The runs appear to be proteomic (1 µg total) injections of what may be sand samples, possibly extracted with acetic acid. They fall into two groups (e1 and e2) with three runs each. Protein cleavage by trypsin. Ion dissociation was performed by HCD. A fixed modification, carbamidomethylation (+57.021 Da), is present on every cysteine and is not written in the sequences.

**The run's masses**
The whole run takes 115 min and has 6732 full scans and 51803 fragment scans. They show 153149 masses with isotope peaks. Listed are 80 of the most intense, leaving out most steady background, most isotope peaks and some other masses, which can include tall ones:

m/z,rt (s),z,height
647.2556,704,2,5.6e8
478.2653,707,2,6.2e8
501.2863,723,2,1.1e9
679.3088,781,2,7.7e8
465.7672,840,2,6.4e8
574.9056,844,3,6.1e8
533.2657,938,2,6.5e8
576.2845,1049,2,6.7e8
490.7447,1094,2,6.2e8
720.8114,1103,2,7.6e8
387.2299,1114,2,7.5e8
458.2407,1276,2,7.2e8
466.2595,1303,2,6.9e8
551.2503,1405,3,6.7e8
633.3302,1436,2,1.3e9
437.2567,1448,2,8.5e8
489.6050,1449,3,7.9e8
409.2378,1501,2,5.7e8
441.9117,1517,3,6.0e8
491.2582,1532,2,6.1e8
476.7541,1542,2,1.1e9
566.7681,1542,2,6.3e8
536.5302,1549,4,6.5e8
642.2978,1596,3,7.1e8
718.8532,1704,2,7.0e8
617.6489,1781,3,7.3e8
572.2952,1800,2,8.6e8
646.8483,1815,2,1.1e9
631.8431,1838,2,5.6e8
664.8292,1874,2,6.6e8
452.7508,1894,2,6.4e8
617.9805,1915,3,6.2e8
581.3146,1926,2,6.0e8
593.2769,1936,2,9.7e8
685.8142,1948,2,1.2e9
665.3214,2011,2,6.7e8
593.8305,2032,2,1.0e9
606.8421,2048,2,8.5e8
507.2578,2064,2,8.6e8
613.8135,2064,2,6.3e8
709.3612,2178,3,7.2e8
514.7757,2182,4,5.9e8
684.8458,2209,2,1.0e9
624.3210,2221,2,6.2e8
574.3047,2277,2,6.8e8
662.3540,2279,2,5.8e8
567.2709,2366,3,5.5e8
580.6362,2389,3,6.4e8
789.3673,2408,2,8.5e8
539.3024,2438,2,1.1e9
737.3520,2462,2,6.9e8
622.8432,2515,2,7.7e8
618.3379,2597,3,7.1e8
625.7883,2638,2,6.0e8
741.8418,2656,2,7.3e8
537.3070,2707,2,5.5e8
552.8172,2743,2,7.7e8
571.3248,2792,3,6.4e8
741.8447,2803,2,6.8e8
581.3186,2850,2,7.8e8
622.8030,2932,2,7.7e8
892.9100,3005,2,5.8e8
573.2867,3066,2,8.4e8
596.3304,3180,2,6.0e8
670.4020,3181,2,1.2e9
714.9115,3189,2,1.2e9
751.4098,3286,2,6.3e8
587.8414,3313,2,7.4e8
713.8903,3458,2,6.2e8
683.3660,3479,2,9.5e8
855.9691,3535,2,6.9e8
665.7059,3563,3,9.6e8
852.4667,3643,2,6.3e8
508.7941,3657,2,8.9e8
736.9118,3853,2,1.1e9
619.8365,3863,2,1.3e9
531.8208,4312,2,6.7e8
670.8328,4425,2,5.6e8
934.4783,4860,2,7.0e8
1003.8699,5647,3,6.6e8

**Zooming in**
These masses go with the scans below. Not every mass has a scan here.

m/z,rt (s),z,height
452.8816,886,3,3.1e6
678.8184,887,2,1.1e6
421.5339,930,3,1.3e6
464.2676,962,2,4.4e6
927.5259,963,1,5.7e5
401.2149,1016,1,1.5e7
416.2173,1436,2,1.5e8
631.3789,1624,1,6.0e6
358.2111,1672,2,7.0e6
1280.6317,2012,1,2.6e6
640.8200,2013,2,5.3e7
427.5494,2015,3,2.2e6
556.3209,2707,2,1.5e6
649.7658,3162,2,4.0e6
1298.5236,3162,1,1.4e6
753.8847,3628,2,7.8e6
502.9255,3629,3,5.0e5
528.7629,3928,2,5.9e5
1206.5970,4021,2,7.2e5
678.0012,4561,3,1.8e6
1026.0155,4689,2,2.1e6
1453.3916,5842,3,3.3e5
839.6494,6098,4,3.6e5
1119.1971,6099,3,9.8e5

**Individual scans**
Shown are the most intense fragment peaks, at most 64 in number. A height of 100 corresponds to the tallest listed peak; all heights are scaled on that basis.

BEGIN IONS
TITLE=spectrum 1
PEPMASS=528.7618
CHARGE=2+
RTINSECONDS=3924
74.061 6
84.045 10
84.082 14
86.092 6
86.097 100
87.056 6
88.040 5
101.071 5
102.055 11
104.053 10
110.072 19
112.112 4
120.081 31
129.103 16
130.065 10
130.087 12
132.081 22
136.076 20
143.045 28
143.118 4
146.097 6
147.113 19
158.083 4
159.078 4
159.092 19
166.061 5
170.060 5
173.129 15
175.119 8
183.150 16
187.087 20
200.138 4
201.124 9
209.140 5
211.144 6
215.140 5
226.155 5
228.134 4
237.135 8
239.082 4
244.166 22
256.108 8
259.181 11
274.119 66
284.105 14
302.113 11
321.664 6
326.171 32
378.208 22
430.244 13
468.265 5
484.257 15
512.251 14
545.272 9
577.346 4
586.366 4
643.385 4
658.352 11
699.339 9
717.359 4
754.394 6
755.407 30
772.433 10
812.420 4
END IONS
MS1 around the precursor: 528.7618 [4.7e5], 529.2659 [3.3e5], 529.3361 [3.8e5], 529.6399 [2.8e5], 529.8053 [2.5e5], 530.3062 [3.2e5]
Explained peaks: y1 (147.113); y2 (244.166); y3 (430.244); y4 (545.272); y5 (658.352); y6 (755.407); y6++ (378.208); b2 (302.113); b4 (512.251); y1-H2O (129.103); y1-NH3 (130.087); y2-H2O (226.155); b2-H2O (284.105); a1 (88.040); a2 (274.119); a4 (484.257); internal PL-CO (183.150); internal PL (211.144); internal PLD (326.171); imm. K-NH3 (84.082); imm. L/I (86.097); imm. W (159.092)
Best hit: DWPLDWPK - confident, 99%

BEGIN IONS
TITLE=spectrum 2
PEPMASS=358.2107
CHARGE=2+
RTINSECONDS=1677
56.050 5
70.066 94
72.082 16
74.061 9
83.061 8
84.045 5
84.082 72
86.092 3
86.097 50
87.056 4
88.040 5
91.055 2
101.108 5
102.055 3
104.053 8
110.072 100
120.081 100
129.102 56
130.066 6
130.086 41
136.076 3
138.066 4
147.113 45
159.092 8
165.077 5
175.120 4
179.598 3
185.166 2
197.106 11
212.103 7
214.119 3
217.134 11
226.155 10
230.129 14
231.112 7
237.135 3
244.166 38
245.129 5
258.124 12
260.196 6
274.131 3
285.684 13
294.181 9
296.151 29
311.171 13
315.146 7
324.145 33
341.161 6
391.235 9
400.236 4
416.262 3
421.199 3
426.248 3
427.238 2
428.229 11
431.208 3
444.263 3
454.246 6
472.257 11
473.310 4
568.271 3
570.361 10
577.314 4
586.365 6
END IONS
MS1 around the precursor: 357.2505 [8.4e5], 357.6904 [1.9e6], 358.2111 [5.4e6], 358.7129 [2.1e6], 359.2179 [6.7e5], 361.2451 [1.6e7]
Explained peaks: no assignments
Best hit: no reliable match

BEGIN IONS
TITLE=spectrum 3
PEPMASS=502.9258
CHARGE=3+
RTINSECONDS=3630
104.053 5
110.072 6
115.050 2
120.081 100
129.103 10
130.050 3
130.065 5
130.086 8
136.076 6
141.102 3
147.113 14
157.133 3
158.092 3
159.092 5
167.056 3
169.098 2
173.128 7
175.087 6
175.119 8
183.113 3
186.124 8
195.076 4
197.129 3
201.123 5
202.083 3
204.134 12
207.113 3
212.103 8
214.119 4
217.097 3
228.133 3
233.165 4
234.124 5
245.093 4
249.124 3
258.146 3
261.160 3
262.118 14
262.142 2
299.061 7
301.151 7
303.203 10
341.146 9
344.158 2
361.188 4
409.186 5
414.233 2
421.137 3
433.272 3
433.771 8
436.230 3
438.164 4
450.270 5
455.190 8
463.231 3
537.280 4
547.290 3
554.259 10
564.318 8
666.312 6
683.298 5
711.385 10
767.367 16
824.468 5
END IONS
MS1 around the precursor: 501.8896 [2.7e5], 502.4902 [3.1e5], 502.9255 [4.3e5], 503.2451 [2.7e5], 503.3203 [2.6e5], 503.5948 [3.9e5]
Explained peaks: y1 (147.113); y2 (204.134); y3 (303.203); y4 (450.270); y5 (564.318); y6 (711.385); y7 (824.468); b2 (212.103); b3 (341.146); b4 (455.190); b5 (554.259); b6 (683.298); y1-H2O (129.103); y1-NH3 (130.086); y2-H2O (186.124); y5-NH3 (547.290); b2-NH3 (195.076); b4-NH3 (438.164); internal NV (214.119); internal LF-CO (233.165); internal FN-CO (234.124); internal LF (261.160); internal FN (262.118); internal NFV (361.188); internal FNF (409.186); imm. F (120.081)
Best hit: NPENVELFNFVGK - confident, 99%

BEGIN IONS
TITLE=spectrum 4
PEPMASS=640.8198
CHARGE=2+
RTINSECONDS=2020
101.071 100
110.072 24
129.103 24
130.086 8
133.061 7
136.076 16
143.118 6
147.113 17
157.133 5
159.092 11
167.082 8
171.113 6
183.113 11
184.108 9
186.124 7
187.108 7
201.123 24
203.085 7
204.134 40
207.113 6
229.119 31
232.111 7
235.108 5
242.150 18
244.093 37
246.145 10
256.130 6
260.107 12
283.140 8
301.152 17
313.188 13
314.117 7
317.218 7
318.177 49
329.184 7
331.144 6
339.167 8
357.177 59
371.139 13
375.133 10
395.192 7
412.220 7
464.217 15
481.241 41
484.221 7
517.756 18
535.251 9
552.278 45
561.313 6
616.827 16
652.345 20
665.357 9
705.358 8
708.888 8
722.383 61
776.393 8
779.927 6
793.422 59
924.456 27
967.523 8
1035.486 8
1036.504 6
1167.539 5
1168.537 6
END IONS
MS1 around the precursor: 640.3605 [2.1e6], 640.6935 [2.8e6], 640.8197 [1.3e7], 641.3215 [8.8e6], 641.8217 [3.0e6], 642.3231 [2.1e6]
Explained peaks: y1 (147.113); y2 (204.134); y3 (318.177); y4 (481.241); y5 (552.278); y6 (665.357); y7 (722.383); y8 (793.422); y9 (924.456); y11 (1167.539); b2 (229.119); b3 (357.177); y1-H2O (129.103); y1-NH3 (130.086); y2-H2O (186.124); y2-NH3 (187.108); y3-NH3 (301.152); y4-NH3 (464.217); y5-NH3 (535.251); y7-NH3 (705.358); y8-NH3 (776.393); y10-NH3 (1035.486); b3-H2O (339.167); a2 (201.123); a3 (329.184); internal GL-CO (143.118); internal GL (171.113); internal MA (203.085); internal AY-CO (207.113); internal QM-CO (232.111); internal AY (235.108); internal AGL (242.150); internal DQ (244.093); internal QM (260.107); internal AGLA (313.188); internal QMA (331.144); internal DQM (375.133); imm. Q (101.071); imm. Y (136.076); y11 iso1 (1168.537)
Best hit: LDQMAGLAYNGK - confident, 99%

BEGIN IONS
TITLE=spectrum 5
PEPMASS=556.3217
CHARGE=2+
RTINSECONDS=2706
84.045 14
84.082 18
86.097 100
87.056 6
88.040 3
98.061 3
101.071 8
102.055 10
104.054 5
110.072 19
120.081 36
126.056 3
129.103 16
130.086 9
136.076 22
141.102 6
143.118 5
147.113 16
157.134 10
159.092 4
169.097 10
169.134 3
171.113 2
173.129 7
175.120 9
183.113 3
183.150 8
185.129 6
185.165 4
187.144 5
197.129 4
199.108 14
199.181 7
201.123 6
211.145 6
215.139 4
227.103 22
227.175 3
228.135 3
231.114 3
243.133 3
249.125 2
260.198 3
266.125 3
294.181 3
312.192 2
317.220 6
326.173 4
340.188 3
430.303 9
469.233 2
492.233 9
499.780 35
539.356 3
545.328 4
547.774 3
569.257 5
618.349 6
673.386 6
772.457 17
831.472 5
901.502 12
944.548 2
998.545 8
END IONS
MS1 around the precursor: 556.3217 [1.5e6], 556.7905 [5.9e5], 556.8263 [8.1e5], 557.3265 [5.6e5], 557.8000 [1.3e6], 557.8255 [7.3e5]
Explained peaks: y1 (147.113); y2 (260.198); y3 (317.220); y4 (430.303); y5 (545.328); y6 (673.386); y7 (772.457); y8 (901.502); y9 (998.545); y9++ (499.780); b2 (211.145); b3 (340.188); y1-H2O (129.103); y1-NH3 (130.086); a2 (183.150); a3 (312.192); internal LG-CO (143.118); internal LG (171.113); internal PE-CO (199.108); internal PE (227.103); internal VQ (228.135); internal PEV (326.173); internal PEVQD (569.257); imm. E-H2O (84.045); imm. K-NH3 (84.082); imm. L/I (86.097); imm. D (88.040); imm. Q (101.071); imm. E (102.055)
Best hit: IPEVQDLGLK - confident, 99%

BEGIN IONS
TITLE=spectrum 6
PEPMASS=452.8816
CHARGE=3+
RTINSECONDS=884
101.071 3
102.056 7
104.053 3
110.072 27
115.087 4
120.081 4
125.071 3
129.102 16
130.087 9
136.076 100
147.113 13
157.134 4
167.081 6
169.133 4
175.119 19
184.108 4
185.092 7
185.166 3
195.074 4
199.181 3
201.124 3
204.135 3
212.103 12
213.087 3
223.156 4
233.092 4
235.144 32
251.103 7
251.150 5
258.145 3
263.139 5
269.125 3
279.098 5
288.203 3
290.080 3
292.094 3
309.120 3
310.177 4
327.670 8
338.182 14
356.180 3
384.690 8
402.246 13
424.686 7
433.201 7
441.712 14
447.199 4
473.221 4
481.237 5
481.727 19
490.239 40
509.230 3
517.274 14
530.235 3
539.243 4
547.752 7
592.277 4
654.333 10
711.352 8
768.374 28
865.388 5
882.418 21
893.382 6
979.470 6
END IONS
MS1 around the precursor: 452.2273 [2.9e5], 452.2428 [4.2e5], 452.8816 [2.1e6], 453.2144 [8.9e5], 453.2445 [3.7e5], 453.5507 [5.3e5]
Explained peaks: y1 (175.119); y2 (288.203); y3 (402.246); y4 (517.274); y5 (654.333); y5++ (327.670); y6 (711.352); y6++ (356.180); y7 (768.374); y7++ (384.690); y8 (882.418); y8++ (441.712); y9 (979.470); y9++ (490.239); y10++ (547.752); b2 (263.139); y8-NH3 (865.388); y8-NH3++ (433.201); y9-H2O++ (481.237); y9-NH3++ (481.727); y10-NH3++ (539.243); a2 (235.144); internal PN-CO (184.108); internal DP-CO (185.092); internal PN (212.103); internal DP (213.087); internal YD-CO (251.103); internal PNG (269.125); internal YD (279.098); imm. H (110.072); imm. Y (136.076)
Best hit: VYDPNGGHDNLR - confident, 99%

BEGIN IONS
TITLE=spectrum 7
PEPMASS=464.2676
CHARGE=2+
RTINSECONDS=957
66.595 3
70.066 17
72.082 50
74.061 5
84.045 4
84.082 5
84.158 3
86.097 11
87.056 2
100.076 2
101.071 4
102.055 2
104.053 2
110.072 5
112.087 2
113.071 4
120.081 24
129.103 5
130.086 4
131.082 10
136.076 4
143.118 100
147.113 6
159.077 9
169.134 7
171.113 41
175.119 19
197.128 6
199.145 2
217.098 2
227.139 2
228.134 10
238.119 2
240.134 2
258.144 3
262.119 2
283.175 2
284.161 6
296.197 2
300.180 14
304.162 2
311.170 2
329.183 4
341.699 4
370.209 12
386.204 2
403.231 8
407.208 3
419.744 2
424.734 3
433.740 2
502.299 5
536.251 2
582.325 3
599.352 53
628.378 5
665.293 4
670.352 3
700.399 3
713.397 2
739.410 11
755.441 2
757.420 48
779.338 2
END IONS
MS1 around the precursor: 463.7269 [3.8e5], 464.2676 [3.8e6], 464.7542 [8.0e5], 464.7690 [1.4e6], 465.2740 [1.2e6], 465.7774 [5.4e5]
Explained peaks: y1 (175.119); y2 (304.162); y3 (403.231); y4 (502.299); y5 (599.352); y5++ (300.180); y6 (700.399); y7 (757.420); b2 (171.113); b3 (228.134); b4 (329.183); y3-NH3 (386.204); y5-NH3 (582.325); y6-H2O++ (341.699); y7-H2O (739.410); y7-H2O++ (370.209); y8-H2O++ (419.744); b4-H2O (311.170); a2 (143.118); internal GT-CO (131.082); internal GT (159.077); internal PV-CO (169.134); internal PV (197.128); internal VV (199.145); internal VGT-H2O (240.134); internal VGT (258.144); internal PVV (296.197); imm. P (70.066); imm. V (72.082); imm. T (74.061); imm. E-H2O (84.045); imm. E (102.055); imm. R-NH3 (112.087)
Best hit: AVGTPVVER - confident, 99%

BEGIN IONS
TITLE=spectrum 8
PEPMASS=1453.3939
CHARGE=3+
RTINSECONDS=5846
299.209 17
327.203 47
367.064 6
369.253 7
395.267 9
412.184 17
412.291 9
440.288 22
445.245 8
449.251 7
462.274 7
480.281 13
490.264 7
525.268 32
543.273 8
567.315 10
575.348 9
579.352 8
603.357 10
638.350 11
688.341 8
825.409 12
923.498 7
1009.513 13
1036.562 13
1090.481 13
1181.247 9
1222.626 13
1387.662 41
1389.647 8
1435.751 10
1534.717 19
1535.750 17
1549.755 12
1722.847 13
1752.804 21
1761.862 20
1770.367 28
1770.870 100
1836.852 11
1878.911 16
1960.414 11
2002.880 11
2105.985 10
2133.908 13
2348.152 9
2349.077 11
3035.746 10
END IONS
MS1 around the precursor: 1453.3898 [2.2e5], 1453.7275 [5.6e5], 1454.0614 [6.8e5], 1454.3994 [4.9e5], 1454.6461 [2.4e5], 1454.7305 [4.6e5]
Explained peaks: y4 (480.281); y5 (579.352); y8 (923.498); y9 (1036.562); y10 (1222.626); y32++ (1770.367); b4 (327.203); b5 (440.288); b6 (603.357); y3-H2O (299.209); y4-H2O (462.274); y32-NH3++ (1761.862); a5 (412.291); internal AALL (369.253); internal PPTATV (567.315); y32++ iso1 (1770.870)
Best hit: AAALLYSEPPTATVEEAIADFQAAHEINPDWIENTVYLGK - possible, 60%

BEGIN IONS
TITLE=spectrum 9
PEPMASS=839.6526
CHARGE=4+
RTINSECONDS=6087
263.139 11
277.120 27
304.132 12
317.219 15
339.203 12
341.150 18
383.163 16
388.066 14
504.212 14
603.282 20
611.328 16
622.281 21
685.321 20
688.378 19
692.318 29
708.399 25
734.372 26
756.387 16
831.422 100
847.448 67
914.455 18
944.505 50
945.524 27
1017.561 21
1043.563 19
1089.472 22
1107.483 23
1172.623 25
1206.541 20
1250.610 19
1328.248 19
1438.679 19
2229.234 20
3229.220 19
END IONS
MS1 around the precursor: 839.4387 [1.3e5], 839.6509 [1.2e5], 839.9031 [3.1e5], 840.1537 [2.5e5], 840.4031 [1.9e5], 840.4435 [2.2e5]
Explained peaks: y3 (317.219); y8 (831.422); y9 (944.505); y10 (1043.563); y11 (1172.623); b7 (692.318); b11 (1107.483); b12 (1206.541); y7-H2O (756.387); b3-H2O (304.132); b5-H2O (504.212); b6-H2O (603.282); b11-H2O (1089.472)
Best hit: YSAEAVANATEVTEDGIEDAFEVIGEQAEAVK - probable, 90%

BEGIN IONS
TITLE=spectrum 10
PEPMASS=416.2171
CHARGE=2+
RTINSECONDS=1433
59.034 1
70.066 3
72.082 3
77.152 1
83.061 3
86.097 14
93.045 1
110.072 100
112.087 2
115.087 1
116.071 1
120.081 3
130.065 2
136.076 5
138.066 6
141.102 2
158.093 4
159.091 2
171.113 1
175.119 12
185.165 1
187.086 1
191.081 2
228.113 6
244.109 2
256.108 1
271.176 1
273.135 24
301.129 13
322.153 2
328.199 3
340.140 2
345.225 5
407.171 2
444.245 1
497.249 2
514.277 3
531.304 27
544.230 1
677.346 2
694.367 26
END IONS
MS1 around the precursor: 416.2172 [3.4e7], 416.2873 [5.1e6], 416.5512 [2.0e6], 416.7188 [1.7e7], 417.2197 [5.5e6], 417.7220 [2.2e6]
Explained peaks: no assignments
Best hit: unassigned

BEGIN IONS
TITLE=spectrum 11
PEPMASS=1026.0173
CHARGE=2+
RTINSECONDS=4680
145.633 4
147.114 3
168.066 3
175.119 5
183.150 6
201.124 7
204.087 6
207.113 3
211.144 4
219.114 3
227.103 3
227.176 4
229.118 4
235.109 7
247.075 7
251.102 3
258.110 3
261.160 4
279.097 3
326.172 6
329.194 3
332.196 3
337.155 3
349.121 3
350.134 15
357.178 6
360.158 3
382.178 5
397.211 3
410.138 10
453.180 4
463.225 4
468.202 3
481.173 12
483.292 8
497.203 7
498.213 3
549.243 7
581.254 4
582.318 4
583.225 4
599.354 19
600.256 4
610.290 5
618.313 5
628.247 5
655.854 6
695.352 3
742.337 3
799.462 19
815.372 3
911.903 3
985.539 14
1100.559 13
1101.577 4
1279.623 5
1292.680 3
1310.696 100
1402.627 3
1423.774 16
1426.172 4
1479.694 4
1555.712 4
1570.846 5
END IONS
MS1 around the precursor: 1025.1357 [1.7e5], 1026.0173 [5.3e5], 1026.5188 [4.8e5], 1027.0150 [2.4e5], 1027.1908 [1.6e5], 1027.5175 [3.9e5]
Explained peaks: y1 (175.119); y5 (599.354); y7 (799.462); y9 (985.539); y10 (1100.559); y12 (1310.696); y12++ (655.854); y13 (1423.774); y14 (1570.846); b2 (247.075); b3 (410.138); b4 (481.173); b5 (628.247); y5-NH3 (582.318); y12-H2O (1292.680); a4 (453.180); internal LP-CO (183.150); internal SI (201.124); internal YA-CO (207.113); internal LP (211.144); internal AF (219.114); internal PE (227.103); internal ID (229.118); internal YA (235.109); internal DY-CO (251.102); internal FL (261.160); internal DY (279.097); internal PID (326.172); internal AFL (332.196); internal DYA (350.134); internal YAF (382.178); internal PIDA (397.211); internal DYAF (497.203)
Best hit: MDYAFLPIDADSIPEVVR - confident, 99%

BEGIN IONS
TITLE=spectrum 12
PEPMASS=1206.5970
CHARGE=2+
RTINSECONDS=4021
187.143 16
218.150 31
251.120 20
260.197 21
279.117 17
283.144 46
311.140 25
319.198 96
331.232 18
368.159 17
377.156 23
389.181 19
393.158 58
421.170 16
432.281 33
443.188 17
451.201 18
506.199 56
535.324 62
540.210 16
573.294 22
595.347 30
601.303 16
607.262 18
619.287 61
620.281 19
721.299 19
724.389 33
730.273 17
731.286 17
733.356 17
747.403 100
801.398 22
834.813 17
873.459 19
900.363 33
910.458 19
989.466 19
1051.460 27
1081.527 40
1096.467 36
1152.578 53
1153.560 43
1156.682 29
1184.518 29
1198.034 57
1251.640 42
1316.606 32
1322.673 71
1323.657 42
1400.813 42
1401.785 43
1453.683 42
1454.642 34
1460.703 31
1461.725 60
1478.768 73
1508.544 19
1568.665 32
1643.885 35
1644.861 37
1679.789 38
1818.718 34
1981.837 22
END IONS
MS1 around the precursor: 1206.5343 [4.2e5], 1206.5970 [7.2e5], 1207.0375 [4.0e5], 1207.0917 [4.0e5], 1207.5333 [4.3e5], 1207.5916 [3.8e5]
Explained peaks: y2 (260.197); y3 (331.232); y5 (535.324); y7 (747.403); y8 (910.458); y10 (1081.527); y11 (1152.578); y12 (1251.640); y13 (1322.673); y15 (1478.768); b2 (279.117); b3 (393.158); b6 (721.299); y15-NH3 (1461.725); a2 (251.120); internal NVND (443.188)
Best hit: MFNVNDNVGVAVAGNYPDGFALK - probable, 90%
Likely also present: FYGTFDLDHSENFDEYLTAK, charge 2, m/z 1206.54; its peaks: y2 (218.150); b2 (311.140); y3 (319.198); b3 (368.159); y4 (432.281); y5 (595.347); y6 (724.389); b9 (1096.467); y11 (1316.606)

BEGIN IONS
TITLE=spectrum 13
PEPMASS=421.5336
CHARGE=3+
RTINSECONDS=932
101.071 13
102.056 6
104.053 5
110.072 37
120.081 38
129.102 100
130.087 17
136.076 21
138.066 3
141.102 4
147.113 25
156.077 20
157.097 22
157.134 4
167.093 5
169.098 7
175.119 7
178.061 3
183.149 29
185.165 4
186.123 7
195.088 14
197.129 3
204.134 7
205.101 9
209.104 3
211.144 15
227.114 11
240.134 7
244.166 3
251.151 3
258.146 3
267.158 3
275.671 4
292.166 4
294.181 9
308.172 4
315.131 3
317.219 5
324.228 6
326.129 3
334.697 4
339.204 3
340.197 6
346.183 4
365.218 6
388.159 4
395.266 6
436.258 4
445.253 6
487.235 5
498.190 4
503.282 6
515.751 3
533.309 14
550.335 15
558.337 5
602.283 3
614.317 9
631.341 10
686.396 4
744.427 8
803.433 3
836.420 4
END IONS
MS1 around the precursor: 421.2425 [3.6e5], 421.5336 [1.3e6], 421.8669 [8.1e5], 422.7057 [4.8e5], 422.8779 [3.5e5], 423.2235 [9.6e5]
Explained peaks: y1 (147.113); y2 (294.181); y3 (365.218); y4 (436.258); y5 (533.309); y5++ (267.158); y8 (836.420); y10++ (515.751); y1-H2O (129.102); y1-NH3 (130.087); a2 (205.101); internal PAA (240.134); internal MGH (326.129); imm. M (104.053); imm. H (110.072); imm. F (120.081)
Best hit: TMGHTSDPAAFK - confident, 99%

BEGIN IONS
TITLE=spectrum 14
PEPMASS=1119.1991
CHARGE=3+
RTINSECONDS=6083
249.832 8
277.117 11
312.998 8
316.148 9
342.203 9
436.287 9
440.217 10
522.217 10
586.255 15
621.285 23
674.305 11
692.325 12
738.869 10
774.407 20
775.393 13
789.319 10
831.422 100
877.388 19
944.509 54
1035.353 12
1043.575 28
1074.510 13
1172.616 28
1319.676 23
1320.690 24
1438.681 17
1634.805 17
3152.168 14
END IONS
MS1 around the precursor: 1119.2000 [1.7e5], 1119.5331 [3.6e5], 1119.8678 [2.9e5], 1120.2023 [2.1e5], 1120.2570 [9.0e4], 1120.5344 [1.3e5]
The same neutral mass as scan 9, at another charge and at about the same time. Recurring here: scan 9's b7, y8, y9, y10 and y11.
Explained peaks: y7 (774.407); y8 (831.422); y9 (944.509); y10 (1043.575); y11 (1172.616); y12 (1319.676); y15 (1634.805); b5 (522.217); b6 (621.285); b7 (692.325); b9 (877.388); b7-H2O (674.305); internal FE (277.117); internal EVI (342.203); y12 iso1 (1320.690)
Best hit: YSAEAVANATEVTEDGIEDAFEVIGEQAEAVK - probable, 90%

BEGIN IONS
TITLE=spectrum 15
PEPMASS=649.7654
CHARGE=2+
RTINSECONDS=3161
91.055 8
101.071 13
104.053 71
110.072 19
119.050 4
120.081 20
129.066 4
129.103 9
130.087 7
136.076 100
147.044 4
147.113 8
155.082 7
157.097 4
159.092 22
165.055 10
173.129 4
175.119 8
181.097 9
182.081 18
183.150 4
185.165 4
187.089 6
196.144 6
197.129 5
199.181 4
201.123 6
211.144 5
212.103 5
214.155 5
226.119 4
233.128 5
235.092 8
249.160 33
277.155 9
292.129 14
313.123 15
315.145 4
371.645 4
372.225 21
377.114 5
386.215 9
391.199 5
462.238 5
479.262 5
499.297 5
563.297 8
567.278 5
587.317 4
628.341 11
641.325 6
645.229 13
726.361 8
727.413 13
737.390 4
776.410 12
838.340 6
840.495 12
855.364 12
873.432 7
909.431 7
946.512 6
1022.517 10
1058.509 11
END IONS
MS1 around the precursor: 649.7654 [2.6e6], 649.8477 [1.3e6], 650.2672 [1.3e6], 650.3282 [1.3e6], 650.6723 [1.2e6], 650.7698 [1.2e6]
Explained peaks: y1 (182.081); y2 (313.123); b3 (377.114); b6 (645.229); b8 (855.364); b8-NH3 (838.340); internal PNGPL (479.262); imm. M (104.053); imm. Y (136.076)
Best hit: TCDPNGPLMMY - probable, 85%

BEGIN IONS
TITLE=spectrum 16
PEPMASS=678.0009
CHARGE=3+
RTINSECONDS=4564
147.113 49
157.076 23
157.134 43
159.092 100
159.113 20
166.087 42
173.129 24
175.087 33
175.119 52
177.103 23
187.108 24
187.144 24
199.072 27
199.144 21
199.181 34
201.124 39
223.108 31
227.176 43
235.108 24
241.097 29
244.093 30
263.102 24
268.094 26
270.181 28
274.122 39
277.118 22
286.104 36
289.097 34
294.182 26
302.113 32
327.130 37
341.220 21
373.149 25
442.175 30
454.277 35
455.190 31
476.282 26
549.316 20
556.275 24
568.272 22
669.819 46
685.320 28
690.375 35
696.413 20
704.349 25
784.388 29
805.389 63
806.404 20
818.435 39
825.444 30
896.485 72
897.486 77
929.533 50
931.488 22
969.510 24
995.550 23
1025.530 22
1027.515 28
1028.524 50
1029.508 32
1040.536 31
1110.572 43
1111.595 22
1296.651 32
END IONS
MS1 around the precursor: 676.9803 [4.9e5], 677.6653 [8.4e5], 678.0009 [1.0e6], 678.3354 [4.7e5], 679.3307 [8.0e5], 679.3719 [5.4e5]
Explained peaks: y1 (147.113); y3++ (159.113); y4 (454.277); y7 (825.444); y8 (896.485); y9 (995.550); y10 (1110.572); y11 (1296.651); b2 (274.122); y13-H2O++ (806.404); imm. W (159.092); y8 iso1 (897.486)
Best hit: LCQFWWDVAELEHGIK selected as M+1 - confident, 99%

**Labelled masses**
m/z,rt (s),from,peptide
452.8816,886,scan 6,VYDPNGGHDNLR
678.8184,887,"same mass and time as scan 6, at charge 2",VYDPNGGHDNLR
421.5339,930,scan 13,TMGHTSDPAAFK
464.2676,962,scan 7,AVGTPVVER
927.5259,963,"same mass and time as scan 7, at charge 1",AVGTPVVER
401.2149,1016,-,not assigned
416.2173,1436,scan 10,not assigned
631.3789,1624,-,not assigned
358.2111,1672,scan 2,not assigned
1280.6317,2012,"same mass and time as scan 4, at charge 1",LDQMAGLAYNGK
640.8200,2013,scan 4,LDQMAGLAYNGK
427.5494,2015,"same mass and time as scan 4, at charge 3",LDQMAGLAYNGK
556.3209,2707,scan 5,IPEVQDLGLK
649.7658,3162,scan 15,TCDPNGPLMMY
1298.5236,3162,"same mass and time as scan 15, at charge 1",TCDPNGPLMMY
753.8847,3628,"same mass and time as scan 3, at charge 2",NPENVELFNFVGK
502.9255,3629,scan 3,NPENVELFNFVGK
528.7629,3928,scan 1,DWPLDWPK
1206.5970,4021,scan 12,MFNVNDNVGVAVAGNYPDGFALK
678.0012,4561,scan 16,LCQFWWDVAELEHGIK selected as M+1
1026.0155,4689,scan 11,MDYAFLPIDADSIPEVVR
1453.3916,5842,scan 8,AAALLYSEPPTATVEEAIADFQAAHEINPDWIENTVYLGK (uncertain)
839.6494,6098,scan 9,YSAEAVANATEVTEDGIEDAFEVIGEQAEAVK
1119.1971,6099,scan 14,YSAEAVANATEVTEDGIEDAFEVIGEQAEAVK